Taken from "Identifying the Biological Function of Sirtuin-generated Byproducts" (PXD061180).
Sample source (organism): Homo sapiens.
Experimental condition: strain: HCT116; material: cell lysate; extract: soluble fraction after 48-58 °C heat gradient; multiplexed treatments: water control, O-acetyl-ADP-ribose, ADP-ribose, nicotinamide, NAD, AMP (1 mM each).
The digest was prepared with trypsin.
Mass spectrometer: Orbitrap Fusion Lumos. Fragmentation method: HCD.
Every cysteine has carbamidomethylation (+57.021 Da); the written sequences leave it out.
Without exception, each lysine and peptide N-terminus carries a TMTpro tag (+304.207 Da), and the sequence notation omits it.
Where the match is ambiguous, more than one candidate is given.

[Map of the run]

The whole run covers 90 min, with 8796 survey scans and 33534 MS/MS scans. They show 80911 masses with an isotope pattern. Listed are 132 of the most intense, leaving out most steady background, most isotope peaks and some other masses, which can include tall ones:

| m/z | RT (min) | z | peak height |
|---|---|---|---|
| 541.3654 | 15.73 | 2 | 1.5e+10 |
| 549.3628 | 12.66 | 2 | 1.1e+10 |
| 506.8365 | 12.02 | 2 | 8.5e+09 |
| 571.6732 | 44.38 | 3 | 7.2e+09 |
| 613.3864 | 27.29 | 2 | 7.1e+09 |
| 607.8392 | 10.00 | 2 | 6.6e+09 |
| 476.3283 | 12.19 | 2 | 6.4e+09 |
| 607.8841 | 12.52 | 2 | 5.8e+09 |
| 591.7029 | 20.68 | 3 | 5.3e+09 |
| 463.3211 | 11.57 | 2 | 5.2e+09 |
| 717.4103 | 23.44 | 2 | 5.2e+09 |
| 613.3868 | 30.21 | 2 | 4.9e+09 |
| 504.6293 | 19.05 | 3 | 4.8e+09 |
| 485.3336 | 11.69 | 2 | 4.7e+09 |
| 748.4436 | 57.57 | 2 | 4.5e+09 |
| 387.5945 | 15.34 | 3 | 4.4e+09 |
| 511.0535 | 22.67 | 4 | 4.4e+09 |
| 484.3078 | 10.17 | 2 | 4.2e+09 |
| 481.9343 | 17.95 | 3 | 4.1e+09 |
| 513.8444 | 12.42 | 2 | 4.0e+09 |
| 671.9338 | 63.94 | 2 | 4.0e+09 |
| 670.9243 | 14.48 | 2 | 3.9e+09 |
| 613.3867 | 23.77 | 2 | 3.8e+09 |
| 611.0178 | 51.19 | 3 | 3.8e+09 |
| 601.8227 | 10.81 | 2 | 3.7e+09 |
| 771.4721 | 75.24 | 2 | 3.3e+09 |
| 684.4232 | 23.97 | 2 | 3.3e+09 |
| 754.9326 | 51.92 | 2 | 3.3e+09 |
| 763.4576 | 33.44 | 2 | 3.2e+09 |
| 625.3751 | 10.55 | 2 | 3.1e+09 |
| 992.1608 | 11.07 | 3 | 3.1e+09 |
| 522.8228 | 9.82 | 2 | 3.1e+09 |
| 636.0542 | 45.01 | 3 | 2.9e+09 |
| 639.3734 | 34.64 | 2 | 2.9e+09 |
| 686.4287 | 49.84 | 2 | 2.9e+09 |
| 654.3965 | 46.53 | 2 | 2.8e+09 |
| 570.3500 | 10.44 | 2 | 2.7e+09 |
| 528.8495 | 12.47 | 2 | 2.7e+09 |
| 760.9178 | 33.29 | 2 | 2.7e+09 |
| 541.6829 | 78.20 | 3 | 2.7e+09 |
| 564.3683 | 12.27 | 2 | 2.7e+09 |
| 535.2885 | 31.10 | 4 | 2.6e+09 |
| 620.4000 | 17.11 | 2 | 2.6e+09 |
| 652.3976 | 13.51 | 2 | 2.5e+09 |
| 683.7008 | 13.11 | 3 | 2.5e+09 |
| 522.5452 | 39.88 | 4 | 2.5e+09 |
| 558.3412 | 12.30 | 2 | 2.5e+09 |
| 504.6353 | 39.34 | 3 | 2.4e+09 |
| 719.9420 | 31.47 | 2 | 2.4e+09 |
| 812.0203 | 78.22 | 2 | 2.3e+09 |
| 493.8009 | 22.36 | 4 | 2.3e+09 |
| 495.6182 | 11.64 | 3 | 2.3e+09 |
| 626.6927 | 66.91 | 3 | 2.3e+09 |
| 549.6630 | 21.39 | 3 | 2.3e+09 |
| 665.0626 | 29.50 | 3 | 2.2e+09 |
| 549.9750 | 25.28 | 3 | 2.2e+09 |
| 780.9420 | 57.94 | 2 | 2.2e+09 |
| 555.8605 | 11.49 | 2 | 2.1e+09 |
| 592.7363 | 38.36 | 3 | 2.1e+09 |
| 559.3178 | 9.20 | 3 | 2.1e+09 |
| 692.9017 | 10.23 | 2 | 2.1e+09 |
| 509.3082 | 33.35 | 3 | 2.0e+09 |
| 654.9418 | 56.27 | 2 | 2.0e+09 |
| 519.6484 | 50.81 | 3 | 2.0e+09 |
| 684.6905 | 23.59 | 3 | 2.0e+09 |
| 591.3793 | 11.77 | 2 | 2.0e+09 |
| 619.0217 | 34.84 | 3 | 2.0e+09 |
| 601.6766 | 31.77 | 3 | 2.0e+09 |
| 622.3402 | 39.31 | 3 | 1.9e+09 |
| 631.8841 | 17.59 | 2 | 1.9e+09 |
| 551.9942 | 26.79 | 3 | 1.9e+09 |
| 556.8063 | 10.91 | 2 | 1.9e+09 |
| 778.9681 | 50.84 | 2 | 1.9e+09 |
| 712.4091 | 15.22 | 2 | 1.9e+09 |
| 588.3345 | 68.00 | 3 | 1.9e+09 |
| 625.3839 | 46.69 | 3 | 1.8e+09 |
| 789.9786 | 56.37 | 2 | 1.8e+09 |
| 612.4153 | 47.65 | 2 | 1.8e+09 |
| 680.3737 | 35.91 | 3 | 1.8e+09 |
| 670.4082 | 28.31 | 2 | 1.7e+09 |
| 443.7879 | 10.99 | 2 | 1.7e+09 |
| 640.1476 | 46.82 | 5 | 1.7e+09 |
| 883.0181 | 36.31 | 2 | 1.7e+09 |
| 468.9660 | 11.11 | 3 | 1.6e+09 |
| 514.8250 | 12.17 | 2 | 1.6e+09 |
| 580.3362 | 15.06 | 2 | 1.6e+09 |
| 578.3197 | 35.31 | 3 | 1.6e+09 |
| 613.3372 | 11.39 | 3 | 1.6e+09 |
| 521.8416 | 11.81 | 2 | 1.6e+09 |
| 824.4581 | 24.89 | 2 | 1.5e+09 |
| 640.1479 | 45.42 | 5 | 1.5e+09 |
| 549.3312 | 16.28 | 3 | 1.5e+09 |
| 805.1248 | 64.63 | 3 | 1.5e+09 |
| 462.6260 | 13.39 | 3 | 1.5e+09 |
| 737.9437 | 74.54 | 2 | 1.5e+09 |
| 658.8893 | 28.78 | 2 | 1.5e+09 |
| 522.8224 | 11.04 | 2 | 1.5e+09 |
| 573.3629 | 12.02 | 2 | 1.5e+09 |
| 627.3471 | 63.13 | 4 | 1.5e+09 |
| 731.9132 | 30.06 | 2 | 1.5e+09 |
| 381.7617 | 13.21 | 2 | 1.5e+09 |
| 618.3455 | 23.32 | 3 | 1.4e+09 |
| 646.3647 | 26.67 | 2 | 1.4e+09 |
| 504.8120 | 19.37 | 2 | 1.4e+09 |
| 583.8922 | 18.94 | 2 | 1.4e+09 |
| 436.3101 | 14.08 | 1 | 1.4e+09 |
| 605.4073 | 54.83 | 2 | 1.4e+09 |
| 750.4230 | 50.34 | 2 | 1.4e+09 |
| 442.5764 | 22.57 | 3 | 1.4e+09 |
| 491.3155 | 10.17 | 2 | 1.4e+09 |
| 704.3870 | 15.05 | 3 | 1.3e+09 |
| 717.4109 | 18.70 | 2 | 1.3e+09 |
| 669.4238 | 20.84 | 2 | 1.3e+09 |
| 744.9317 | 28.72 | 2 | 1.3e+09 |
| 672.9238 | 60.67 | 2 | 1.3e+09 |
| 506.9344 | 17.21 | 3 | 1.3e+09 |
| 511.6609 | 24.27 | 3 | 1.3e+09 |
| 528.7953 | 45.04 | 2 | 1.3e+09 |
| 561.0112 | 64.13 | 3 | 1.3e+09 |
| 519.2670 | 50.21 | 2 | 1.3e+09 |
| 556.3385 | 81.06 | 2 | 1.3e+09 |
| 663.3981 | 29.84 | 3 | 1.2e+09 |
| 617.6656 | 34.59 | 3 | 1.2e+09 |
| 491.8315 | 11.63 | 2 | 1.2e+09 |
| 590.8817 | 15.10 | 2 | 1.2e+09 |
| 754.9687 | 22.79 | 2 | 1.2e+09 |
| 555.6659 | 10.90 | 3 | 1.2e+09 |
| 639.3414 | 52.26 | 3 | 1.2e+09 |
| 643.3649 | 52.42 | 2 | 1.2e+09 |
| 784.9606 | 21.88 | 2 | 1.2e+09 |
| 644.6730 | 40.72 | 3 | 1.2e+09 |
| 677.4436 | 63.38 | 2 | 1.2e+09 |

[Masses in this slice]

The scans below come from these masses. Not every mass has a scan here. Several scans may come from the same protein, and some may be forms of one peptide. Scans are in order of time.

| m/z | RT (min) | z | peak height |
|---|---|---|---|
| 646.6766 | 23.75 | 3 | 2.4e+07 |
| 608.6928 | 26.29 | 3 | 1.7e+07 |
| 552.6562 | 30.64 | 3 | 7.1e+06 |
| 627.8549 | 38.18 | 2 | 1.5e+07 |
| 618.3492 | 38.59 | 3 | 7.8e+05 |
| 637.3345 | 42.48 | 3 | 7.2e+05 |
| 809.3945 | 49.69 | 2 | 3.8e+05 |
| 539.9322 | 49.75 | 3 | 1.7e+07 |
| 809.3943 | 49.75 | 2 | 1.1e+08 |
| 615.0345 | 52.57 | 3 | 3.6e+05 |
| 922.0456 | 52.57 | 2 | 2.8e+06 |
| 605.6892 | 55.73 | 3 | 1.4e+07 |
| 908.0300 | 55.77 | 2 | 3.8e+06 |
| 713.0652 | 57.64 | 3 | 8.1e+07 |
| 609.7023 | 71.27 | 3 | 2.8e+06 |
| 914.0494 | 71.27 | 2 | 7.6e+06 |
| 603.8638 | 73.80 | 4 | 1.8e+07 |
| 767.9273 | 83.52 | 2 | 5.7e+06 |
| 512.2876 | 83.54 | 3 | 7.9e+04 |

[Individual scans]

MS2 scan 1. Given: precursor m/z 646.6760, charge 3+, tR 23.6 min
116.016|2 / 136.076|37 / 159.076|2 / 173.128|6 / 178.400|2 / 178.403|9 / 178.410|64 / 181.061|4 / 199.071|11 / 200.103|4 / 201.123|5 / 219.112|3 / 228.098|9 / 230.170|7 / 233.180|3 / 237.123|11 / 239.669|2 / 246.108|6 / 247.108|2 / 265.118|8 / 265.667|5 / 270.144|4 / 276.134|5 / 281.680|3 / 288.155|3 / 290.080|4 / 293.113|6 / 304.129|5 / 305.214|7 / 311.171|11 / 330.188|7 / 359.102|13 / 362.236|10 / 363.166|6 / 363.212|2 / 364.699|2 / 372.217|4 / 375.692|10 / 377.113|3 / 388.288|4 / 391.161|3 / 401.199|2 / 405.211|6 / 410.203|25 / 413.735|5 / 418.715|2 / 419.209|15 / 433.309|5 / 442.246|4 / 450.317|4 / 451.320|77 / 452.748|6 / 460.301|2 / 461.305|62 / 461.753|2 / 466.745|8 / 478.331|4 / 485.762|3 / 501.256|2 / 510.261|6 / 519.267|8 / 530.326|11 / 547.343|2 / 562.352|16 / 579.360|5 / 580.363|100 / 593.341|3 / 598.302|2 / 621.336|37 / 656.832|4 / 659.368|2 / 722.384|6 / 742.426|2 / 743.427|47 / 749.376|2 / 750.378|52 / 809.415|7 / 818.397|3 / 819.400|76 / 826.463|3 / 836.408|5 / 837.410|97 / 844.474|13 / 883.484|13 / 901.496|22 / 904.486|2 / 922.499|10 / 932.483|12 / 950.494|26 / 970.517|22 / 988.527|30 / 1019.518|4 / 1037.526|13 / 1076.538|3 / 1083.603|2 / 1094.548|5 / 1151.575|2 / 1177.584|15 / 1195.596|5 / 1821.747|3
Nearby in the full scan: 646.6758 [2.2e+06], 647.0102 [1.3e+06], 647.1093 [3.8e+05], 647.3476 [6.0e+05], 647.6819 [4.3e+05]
Sequences that fit: none found

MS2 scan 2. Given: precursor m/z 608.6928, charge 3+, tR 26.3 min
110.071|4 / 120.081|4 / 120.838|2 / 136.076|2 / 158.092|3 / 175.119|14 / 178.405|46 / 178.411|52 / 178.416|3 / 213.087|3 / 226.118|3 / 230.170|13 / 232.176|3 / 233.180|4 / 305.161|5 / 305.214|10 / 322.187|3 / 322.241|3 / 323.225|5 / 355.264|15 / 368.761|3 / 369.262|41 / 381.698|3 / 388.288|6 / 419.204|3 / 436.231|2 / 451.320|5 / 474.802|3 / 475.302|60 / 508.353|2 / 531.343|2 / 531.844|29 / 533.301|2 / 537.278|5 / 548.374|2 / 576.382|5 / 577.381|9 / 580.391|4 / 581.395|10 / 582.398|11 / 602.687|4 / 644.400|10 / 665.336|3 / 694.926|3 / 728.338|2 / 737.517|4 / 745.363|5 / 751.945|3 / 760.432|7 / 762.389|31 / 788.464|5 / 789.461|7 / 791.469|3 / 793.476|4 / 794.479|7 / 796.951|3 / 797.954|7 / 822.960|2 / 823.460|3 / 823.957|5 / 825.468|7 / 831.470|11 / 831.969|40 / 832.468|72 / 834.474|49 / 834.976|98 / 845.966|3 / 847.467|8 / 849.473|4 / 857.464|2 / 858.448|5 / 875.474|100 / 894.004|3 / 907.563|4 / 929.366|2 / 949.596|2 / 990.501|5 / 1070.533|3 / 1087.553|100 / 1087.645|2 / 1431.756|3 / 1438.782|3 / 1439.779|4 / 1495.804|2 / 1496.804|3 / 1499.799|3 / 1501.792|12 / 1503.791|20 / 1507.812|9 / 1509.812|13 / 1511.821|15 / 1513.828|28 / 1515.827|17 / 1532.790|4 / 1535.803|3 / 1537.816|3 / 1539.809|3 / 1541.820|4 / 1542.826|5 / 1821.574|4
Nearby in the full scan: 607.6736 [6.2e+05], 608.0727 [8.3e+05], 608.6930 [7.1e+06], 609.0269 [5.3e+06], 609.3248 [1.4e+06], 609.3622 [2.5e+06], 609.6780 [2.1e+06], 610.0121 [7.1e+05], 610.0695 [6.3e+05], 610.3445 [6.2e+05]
Sequences that fit:
1. KPDLPQTNFR (99%)
Labelled peaks: y1 +R at 175.119; y2 +F at 322.187; y3 +N at 436.231; y4 +T at 537.278; y5 +Q at 665.336; y6 +P at 762.389; y6++ at 381.698; y7 +L at 875.474; y8 +D at 990.501; y9 +P at 1087.553; b1 +K at 737.517; b1++ at 369.262; b3 +PD at 949.596; b3++ at 475.302; b4++ +L at 531.844; b6++ +PQ at 644.400; b7++ +T at 694.926; b8++ +N at 751.945; y1-NH3 at 158.092; y2-NH3 at 305.161; y3-NH3 at 419.204; y6-NH3 at 745.363; y7-H2O at 857.464; y7-NH3 at 858.448; y9-NH3 at 1070.533; prec-H2O+++ at 602.687; imm. F at 120.081; intact tag at 305.214

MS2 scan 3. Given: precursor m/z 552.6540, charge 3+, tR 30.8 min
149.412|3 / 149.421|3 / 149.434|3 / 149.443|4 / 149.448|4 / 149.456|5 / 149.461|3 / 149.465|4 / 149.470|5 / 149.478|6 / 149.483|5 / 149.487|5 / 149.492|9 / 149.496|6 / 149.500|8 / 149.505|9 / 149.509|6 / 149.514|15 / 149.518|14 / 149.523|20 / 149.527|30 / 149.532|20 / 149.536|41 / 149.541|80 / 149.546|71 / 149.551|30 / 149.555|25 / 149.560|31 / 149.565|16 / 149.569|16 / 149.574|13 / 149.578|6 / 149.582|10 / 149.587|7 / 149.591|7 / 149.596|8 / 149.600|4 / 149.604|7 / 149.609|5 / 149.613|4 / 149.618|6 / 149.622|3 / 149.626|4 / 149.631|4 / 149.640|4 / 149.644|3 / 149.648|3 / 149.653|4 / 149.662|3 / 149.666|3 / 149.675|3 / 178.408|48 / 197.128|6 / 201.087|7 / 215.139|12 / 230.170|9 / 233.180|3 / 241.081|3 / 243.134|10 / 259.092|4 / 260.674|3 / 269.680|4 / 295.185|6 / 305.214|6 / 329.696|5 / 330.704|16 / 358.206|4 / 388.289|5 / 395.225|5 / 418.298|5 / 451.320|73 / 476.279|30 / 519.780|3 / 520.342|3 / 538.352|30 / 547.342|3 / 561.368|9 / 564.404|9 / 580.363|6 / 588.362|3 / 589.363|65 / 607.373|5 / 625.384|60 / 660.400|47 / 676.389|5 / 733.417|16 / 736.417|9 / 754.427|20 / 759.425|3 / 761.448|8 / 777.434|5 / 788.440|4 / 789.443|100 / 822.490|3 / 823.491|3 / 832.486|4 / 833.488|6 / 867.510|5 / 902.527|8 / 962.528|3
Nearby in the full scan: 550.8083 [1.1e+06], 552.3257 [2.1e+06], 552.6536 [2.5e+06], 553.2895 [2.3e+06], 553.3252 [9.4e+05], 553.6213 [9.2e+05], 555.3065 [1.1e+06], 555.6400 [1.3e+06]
Sequences that fit:
1. GNLAELESSK (99%)
Labelled peaks: y1 +K at 451.320; y2 +S at 538.352; y2++ at 269.680; y3 +S at 625.384; y4 +E at 754.427; y5 +L at 867.510; b2 +GN at 476.279; b3 +L at 589.363; b4 +A at 660.400; b5 +E at 789.443; b6 +L at 902.527; y2-H2O at 520.342; y2-H2O++ at 260.674; y3-H2O at 607.373; y4-H2O at 736.417; a3 at 561.368; a5 at 761.448; intact tag at 305.214

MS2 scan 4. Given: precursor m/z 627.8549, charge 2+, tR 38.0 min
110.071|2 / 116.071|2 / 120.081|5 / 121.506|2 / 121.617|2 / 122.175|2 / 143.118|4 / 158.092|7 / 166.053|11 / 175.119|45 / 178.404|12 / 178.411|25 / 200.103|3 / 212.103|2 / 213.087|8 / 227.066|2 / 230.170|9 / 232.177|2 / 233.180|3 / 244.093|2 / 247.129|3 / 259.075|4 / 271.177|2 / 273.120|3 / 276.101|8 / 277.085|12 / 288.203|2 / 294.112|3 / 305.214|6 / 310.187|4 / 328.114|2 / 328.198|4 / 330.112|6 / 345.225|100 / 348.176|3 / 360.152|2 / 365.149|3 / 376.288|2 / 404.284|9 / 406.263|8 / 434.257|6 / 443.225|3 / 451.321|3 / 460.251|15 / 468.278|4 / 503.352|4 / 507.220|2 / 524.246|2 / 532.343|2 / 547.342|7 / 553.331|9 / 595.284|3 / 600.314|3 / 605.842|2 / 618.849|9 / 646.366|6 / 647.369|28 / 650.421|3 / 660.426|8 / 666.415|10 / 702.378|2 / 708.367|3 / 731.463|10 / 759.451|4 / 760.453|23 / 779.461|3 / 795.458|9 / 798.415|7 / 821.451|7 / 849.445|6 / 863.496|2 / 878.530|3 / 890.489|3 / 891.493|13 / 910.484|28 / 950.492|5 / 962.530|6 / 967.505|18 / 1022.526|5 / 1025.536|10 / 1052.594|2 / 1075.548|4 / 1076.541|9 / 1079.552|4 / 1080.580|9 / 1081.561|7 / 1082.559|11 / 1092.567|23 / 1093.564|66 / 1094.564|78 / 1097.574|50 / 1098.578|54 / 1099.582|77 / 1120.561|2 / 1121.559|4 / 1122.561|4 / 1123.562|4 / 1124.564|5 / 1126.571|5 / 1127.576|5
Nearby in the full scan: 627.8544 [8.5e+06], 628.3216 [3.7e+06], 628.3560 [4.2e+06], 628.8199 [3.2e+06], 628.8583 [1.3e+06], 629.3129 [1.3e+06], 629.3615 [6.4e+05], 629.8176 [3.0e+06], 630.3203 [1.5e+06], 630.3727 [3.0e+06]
Sequences that fit:
1. TFLEDGIR (99%)
Labelled peaks: y1 +R at 175.119; y2 +I at 288.203; y3 +G at 345.225; y4 +D at 460.251; y6 +LE at 702.378; y7 +F at 849.445; b1 +T at 406.263; b2 +F at 553.331; b3 +L at 666.415; b4 +E at 795.458; b5 +D at 910.484; b6 +G at 967.505; b7 +I at 1080.580; y1-NH3 at 158.092; y2-NH3 at 271.177; y3-NH3 at 328.198; y4-NH3 at 443.225; a7 at 1052.594; prec-H2O++ at 618.849; imm. F at 120.081; intact tag at 305.214

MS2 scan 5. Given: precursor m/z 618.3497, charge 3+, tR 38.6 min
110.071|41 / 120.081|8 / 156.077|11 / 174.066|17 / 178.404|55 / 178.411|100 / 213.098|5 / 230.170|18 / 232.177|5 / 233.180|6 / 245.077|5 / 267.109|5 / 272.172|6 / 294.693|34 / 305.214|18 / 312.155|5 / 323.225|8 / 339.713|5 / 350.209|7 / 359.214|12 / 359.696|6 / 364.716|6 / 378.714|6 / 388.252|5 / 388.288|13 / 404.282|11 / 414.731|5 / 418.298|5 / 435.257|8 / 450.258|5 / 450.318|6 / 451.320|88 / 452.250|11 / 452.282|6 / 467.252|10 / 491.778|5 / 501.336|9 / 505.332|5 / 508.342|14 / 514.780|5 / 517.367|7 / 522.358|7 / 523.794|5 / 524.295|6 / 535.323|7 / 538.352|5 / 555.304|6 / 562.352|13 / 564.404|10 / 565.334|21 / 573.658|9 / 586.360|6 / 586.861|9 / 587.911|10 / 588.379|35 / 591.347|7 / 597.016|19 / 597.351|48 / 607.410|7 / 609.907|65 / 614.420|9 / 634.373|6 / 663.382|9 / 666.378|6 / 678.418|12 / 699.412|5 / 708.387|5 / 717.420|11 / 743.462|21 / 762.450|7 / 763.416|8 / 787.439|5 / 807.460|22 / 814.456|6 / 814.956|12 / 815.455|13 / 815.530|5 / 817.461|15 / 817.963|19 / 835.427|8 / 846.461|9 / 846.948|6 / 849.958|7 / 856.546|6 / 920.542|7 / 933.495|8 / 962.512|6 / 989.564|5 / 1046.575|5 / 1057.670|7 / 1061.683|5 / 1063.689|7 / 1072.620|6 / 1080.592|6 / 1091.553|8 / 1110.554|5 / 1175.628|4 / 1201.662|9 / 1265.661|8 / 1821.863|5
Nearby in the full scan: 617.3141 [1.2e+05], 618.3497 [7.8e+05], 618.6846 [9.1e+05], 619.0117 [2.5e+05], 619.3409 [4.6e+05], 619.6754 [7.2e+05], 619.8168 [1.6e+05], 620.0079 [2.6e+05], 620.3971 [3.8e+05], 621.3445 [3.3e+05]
Sequences that fit:
1. M(+15.99)LLELSEEHK (99%)
Labelled peaks: y1 +K at 451.320; y2 +H at 588.379; y2++ at 294.693; y3 +E at 717.420; y3++ at 359.214; y4 +E at 846.461; y5 +S at 933.495; y5++ at 467.252; y6 +L at 1046.575; y6++ at 523.794; y7 +E at 1175.628; b1 +M(+15.99) at 452.250; b2 +L at 565.334; b3 +L at 678.418; b4 +E at 807.460; b5 +L at 920.542; b8 +SEE at 1265.661; y3-H2O at 699.412; y3-H2O++ at 350.209; y4-H2O++ at 414.731; b2-CH4SO at 501.336; b3-CH4SO at 614.420; b4-CH4SO at 743.462; b5-CH4SO at 856.546; b6-H2O at 989.564; b7-CH4SO at 1072.620; b8-CH4SO at 1201.662; prec-CH4SO+++ at 597.016; imm. H at 110.071; intact tag at 305.214; y6++ M+1 at 524.295

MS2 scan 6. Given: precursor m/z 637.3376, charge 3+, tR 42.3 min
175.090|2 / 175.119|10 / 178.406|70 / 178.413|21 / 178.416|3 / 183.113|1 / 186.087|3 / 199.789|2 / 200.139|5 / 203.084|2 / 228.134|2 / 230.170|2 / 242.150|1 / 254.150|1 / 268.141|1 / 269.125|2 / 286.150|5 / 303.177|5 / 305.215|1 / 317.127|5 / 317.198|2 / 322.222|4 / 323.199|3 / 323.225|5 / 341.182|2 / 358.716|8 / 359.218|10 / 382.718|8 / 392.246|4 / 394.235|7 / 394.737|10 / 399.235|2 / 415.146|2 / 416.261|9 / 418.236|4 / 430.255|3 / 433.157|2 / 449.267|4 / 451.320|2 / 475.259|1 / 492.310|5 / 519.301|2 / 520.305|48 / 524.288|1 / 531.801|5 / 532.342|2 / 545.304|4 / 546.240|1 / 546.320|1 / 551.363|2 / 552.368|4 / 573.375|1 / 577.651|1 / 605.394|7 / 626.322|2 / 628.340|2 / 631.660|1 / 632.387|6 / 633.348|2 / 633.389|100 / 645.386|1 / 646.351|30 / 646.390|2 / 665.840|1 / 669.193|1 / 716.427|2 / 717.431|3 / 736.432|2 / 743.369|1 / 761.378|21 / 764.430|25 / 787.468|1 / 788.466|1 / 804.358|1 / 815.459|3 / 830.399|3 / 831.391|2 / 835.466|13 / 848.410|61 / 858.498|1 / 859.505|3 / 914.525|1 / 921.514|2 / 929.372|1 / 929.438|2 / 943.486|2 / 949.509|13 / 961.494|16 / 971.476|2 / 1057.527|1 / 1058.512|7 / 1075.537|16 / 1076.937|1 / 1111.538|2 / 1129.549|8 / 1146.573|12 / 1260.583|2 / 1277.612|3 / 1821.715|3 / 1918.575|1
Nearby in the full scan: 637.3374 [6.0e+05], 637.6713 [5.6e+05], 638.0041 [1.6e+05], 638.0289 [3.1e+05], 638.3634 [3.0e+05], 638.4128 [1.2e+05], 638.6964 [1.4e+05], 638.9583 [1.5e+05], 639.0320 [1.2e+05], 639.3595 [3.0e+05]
Sequences that fit:
1. SGAIMANLSDTEIQR (99%)
Labelled peaks: y1 +R at 175.119; y2 +Q at 303.177; y3 +I at 416.261; y4 +E at 545.304; y5 +T at 646.351; y6 +D at 761.378; y7 +S at 848.410; y8 +L at 961.494; y9 +N at 1075.537; y10 +A at 1146.573; y11 +M at 1277.612; b1 +S at 392.246; b2 +G at 449.267; b3 +A at 520.305; b4 +I at 633.389; b5 +M at 764.430; b6 +A at 835.466; b7 +N at 949.509; y2-NH3 at 286.150; y3-NH3 at 399.235; y5-H2O at 628.340; y6-H2O at 743.369; y7-H2O at 830.399; y7-NH3 at 831.391; y8-H2O at 943.486; y9-H2O at 1057.527; y9-NH3 at 1058.512; y10-NH3 at 1129.549; y11-NH3 at 1260.583; a3 at 492.310; a4 at 605.394; a5 at 736.432; a7 at 921.514; prec-NH3+++ at 631.660; internal-MA-CO at 175.090; internal-AN at 186.087; internal-NL-CO at 200.139; internal-MA at 203.084; internal-NL at 228.134; internal-IQ at 242.150; internal-MAN at 317.127; internal-SDTE at 433.157; intact tag at 305.215

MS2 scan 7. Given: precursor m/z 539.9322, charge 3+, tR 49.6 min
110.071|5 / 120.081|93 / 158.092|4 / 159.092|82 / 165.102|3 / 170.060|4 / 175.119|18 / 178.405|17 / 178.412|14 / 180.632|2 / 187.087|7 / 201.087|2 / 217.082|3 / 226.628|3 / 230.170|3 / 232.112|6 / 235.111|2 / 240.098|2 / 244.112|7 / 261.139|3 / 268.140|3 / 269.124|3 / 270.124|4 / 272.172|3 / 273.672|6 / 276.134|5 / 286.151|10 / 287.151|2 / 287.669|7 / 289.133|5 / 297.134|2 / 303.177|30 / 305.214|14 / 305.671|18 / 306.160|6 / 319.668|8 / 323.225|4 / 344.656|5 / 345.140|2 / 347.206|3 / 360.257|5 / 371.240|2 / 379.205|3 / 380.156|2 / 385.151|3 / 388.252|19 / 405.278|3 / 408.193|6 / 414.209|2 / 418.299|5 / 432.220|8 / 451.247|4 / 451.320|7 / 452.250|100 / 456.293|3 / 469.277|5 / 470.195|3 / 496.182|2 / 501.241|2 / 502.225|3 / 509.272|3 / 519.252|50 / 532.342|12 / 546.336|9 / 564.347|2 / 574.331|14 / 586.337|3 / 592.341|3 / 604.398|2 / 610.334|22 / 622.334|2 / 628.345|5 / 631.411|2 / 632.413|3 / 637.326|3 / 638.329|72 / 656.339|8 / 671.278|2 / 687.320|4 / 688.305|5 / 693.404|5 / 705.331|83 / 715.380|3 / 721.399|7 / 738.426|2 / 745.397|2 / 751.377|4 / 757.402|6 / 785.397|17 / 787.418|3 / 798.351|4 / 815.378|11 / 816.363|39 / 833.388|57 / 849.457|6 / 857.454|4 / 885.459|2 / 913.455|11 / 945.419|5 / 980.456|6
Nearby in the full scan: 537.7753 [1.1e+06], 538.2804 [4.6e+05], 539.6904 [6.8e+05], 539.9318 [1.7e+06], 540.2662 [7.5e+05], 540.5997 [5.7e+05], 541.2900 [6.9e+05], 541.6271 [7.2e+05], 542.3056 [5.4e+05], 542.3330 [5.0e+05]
Sequences that fit:
1. M(+15.99)WFQWSEQR (99%)
Labelled peaks: y1 +R at 175.119; y2 +Q at 303.177; y3 +E at 432.220; y4 +S at 519.252; y5 +W at 705.331; y6 +Q at 833.388; y7 +F at 980.456; b1 +M(+15.99) at 452.250; b2 +W at 638.329; b3 +F at 785.397; b4 +Q at 913.455; y1-NH3 at 158.092; y2-NH3 at 286.151; y3-H2O at 414.209; y4-H2O at 501.241; y4-NH3 at 502.225; y5-H2O at 687.320; y5-NH3 at 688.305; y5-NH3++ at 344.656; y6-H2O at 815.378; y6-NH3 at 816.363; y6-H2O++ at 408.193; b2-CH4SO at 574.331; b3-CH4SO at 721.399; b4-CH4SO at 849.457; a2 at 610.334; a3 at 757.402; a4 at 885.459; internal-SE at 217.082; internal-FQ at 276.134; internal-SEQ at 345.140; imm. F at 120.081; imm. W at 159.092; intact tag at 305.214

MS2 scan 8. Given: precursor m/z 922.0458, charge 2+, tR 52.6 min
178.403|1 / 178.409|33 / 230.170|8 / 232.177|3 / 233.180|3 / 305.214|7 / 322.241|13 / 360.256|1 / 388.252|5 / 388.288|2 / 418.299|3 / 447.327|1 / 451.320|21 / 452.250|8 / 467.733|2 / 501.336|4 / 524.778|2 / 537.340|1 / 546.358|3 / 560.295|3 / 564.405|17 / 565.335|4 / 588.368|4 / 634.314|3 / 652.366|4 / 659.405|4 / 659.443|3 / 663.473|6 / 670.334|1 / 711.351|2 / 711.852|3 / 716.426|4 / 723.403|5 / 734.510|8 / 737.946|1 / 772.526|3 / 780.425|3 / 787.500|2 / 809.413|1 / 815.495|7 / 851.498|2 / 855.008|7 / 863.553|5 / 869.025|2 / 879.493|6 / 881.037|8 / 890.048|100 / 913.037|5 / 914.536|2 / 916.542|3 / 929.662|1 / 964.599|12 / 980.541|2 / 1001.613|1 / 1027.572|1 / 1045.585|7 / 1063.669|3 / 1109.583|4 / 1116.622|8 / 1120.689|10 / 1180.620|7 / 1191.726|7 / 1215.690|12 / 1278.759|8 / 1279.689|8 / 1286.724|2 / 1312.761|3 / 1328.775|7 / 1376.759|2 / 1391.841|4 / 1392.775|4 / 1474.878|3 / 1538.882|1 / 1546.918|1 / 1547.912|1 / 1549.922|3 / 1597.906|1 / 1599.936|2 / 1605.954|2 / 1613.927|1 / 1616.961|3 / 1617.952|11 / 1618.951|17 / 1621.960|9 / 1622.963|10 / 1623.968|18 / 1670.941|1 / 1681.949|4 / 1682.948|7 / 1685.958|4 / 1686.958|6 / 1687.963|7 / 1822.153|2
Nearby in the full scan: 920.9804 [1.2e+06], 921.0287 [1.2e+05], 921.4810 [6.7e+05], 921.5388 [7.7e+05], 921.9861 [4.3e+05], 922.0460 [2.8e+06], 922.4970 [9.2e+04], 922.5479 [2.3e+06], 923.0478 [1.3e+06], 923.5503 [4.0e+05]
Sequences that fit:
1. M(+15.99)LSAGVTEAVLK (99%)
Labelled peaks: y1 +K at 451.320; y2 +L at 564.405; y3 +V at 663.473; y4 +A at 734.510; y5 +E at 863.553; y6 +T at 964.599; y7 +V at 1063.669; y8 +G at 1120.689; y9 +A at 1191.726; y10 +S at 1278.759; y11 +L at 1391.841; b1 +M(+15.99) at 452.250; b2 +L at 565.335; b3 +S at 652.366; b4 +A at 723.403; b5 +G at 780.425; b6 +V at 879.493; b7 +T at 980.541; b8 +E at 1109.583; b9 +A at 1180.620; b10 +V at 1279.689; b11 +L at 1392.775; b2-CH4SO at 501.336; b3-CH4SO at 588.368; b4-CH4SO at 659.405; b5-CH4SO at 716.426; b6-CH4SO at 815.495; b7-CH4SO at 916.542; b8-CH4SO at 1045.585; b9-CH4SO at 1116.622; b10-CH4SO at 1215.690; b11-CH4SO at 1328.775; a2 at 537.340; a6 at 851.498; prec-CH4SO++ at 890.048; prec-H2O++ at 913.037; intact tag at 305.214

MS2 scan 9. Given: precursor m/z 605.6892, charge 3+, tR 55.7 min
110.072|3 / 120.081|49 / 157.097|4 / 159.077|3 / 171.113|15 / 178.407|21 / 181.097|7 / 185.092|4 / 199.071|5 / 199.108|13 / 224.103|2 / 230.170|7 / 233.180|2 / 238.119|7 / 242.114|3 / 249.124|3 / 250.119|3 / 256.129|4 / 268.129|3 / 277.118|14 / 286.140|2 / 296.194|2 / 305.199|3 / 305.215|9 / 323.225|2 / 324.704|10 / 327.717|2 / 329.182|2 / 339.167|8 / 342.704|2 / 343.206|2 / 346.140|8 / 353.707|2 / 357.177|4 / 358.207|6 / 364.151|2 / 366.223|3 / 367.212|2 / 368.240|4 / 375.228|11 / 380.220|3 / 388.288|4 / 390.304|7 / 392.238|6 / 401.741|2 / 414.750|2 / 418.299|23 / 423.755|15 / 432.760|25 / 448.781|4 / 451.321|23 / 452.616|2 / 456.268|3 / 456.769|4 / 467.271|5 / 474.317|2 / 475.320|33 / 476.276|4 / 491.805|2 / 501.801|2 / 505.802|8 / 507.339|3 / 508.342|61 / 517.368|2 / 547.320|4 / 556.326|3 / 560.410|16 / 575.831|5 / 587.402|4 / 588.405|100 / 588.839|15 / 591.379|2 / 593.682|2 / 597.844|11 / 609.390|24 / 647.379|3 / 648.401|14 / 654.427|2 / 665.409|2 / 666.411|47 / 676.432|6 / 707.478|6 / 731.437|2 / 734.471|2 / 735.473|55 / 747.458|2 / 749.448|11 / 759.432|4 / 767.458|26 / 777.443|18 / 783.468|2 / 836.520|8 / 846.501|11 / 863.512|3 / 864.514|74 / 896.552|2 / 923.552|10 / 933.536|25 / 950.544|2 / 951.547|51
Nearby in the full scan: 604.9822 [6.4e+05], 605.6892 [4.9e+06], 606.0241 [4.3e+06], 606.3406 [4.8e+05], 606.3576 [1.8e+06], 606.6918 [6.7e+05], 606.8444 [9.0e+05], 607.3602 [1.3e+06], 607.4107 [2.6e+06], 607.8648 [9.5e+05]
Sequences that fit:
1. IGIFESPTGTGK (99%)
Labelled peaks: y1 +K at 451.321; y2 +G at 508.342; y3 +T at 609.390; y3++ at 305.199; y4 +G at 666.411; y5 +T at 767.458; y6++ +P at 432.760; y7++ +S at 476.276; b1 +I at 418.299; b2 +G at 475.320; b3 +I at 588.405; b4 +F at 735.473; b5 +E at 864.514; b6 +S at 951.547; y3-H2O at 591.379; y3-H2O++ at 296.194; y4-H2O at 648.401; y4-H2O++ at 324.704; y5-H2O at 749.448; y5-H2O++ at 375.228; y6-H2O++ at 423.755; y7-H2O++ at 467.271; b5-H2O at 846.501; b6-H2O at 933.536; a1 at 390.304; a3 at 560.410; a4 at 707.478; a5 at 836.520; a6 at 923.552; internal-SP-CO at 157.097; internal-TG at 159.077; internal-GI at 171.113; internal-PT-H2O at 181.097; internal-SP at 185.092; internal-PT at 199.108; internal-PTG-H2O at 238.119; internal-FE-CO at 249.124; internal-PTG at 256.129; internal-SPT-H2O at 268.129; internal-FE at 277.118; internal-SPT at 286.140; internal-FES-H2O at 346.140; internal-PTGT at 357.177; internal-FES at 364.151; imm. F at 120.081; intact tag at 305.215

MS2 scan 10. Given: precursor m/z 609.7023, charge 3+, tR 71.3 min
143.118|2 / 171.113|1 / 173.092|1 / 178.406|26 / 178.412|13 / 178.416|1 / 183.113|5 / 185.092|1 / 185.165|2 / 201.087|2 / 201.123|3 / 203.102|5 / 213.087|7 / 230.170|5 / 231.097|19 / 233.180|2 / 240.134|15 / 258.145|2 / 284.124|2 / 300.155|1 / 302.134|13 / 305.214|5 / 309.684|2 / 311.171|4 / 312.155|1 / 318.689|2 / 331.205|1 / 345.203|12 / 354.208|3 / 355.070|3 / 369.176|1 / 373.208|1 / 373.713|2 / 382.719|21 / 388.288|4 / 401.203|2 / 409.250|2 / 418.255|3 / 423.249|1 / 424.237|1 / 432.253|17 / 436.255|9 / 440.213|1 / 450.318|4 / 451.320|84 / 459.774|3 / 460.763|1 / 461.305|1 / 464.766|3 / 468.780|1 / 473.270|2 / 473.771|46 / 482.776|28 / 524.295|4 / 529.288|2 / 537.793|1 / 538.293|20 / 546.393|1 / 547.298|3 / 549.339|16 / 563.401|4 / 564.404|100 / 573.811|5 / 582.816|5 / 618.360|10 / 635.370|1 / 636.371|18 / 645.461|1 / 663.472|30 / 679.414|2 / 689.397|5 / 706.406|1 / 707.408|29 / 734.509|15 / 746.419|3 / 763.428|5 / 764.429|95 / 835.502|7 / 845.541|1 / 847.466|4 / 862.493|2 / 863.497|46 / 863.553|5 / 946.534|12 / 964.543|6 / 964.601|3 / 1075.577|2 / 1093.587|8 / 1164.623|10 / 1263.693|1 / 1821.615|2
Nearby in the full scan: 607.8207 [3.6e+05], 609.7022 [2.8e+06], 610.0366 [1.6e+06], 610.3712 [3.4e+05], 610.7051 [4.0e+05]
Relative to scan 8, this peptide measures about 15.99 Da lighter. Shared peaks include that scan's y1, y2, y3, y4, y5 and y6. Moved by the same mass: scan 8's b1 to 436.255, b2 to 549.339, b3 to 636.371, b4 to 707.408, b5 to 764.429.
Sequences that fit:
1. MLSAGVTEAVLK (99%)
Labelled peaks: y1 +K at 451.320; y2 +L at 564.404; y3 +V at 663.472; y4 +A at 734.509; y5 +E at 863.553; y6 +T at 964.601; b1 +M at 436.255; b2 +L at 549.339; b3 +S at 636.371; b4 +A at 707.408; b5 +G at 764.429; b6 +V at 863.497; b7 +T at 964.543; b8 +E at 1093.587; b9 +A at 1164.623; b10 +V at 1263.693; y2-H2O at 546.393; y3-H2O at 645.461; y5-H2O at 845.541; b3-H2O at 618.360; b4-H2O at 689.397; b5-H2O at 746.419; b7-H2O at 946.534; b8-H2O at 1075.577; a4 at 679.414; a6 at 835.502; internal-AV-CO at 143.118; internal-AV at 171.113; internal-EA-CO at 173.092; internal-LS-H2O at 183.113; internal-EA at 201.087; internal-LS at 201.123; internal-TE-CO at 203.102; internal-TE-H2O at 213.087; internal-TE at 231.097; internal-GVT-H2O at 240.134; internal-GVT at 258.145; internal-TEA-H2O at 284.124; internal-EAV at 300.155; internal-TEA at 302.134; internal-VTEA at 401.203; intact tag at 305.214

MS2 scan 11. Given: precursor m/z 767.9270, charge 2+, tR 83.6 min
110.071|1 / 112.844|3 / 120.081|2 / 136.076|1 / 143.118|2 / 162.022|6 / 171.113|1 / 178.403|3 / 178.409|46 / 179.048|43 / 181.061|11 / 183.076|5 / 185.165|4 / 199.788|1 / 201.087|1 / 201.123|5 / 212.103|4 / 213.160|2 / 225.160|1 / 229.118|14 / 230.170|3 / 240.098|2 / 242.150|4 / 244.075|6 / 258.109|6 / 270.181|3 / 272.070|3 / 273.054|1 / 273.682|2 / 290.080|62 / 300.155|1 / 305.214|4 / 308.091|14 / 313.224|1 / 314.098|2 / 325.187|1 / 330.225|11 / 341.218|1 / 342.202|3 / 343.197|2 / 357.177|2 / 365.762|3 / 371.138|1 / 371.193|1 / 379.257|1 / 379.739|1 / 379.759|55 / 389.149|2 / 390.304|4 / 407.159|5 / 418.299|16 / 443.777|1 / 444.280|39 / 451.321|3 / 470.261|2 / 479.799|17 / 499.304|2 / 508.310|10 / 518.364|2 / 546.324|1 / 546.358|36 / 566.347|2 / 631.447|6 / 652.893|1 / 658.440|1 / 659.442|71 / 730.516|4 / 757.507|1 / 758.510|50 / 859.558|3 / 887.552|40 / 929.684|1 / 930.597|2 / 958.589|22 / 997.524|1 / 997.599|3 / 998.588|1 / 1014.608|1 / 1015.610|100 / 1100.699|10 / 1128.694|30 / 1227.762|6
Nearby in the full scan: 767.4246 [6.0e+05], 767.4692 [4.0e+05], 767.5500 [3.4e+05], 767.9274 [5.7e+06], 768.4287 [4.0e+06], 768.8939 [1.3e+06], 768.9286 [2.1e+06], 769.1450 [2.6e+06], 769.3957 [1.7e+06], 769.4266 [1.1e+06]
Sequences that fit:
1. LQLVEAGLVEC (99%)
Labelled peaks: y1 +C at 179.048; y2 +E at 308.091; y3 +V at 407.159; b1 +L at 418.299; b2 +Q at 546.358; b3 +L at 659.442; b4 +V at 758.510; b5 +E at 887.552; b6 +A at 958.589; b7 +G at 1015.610; b8 +L at 1128.694; b9 +V at 1227.762; y2-H2O at 290.080; y3-H2O at 389.149; b7-H2O at 997.599; b7-NH3 at 998.588; a1 at 390.304; a2 at 518.364; a3 at 631.447; a4 at 730.516; a5 at 859.558; a6 at 930.597; a8 at 1100.699; internal-GL-CO at 143.118; internal-GL at 171.113; internal-EA-H2O at 183.076; internal-LV-CO at 185.165; internal-EA at 201.087; internal-VE-CO at 201.123; internal-LV at 213.160; internal-VE at 229.118; internal-EAG-H2O at 240.098; internal-QL at 242.150; internal-EAG at 258.109; internal-GLV at 270.181; internal-VEA at 300.155; internal-QLV at 341.218; internal-LVE at 342.202; internal-VEAG at 357.177; internal-EAGL at 371.193; internal-QLVE at 470.261; intact tag at 305.214

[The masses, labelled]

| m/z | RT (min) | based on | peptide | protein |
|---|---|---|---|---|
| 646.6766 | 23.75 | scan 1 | unknown | - |
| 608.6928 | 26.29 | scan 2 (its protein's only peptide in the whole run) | KPDLPQTNFR | PPIL2 (rests on one peptide) |
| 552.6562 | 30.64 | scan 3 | GNLAELESSK | RAP1GDS1 |
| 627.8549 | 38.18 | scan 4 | TFLEDGIR | SURF4 |
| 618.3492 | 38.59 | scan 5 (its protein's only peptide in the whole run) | M(+15.99)LLELSEEHK | COMMD2 (rests on one peptide) |
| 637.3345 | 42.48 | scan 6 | SGAIMANLSDTEIQR | PPFIA3 |
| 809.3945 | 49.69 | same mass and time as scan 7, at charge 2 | M(+15.99)WFQWSEQR | SURF4 |
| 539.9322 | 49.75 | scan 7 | M(+15.99)WFQWSEQR | SURF4 |
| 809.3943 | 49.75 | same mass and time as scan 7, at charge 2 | M(+15.99)WFQWSEQR | SURF4 |
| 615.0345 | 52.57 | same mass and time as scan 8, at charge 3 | M(+15.99)LSAGVTEAVLK | RAP1GDS1 |
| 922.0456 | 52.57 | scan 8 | M(+15.99)LSAGVTEAVLK | RAP1GDS1 |
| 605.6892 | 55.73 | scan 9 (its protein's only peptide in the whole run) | IGIFESPTGTGK | DDX11 (or a close relative) (rests on one peptide) |
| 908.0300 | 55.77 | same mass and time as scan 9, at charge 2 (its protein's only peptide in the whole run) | IGIFESPTGTGK | DDX11 (or a close relative) (rests on one peptide) |
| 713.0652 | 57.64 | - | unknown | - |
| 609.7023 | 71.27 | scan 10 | MLSAGVTEAVLK | RAP1GDS1 |
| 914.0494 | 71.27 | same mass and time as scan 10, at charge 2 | MLSAGVTEAVLK | RAP1GDS1 |
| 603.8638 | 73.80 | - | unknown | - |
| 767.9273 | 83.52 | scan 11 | LQLVEAGLVEC | RAP1GDS1 |
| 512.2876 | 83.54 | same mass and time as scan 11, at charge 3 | LQLVEAGLVEC | RAP1GDS1 |

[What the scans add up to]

- Scans 3, 8, 10 and 11: 3 peptides of Rap1 GTPase-GDP dissociation stimulator 1 (RAP1GDS1, P52306). These scans cover residues 207-216, 259-269 and 398-409 of its 607 residues.
- Scans 4 and 7: 2 peptides of Surfeit locus protein 4 (SURF4, O15260). These scans cover residues 36-52 of its 269 residues.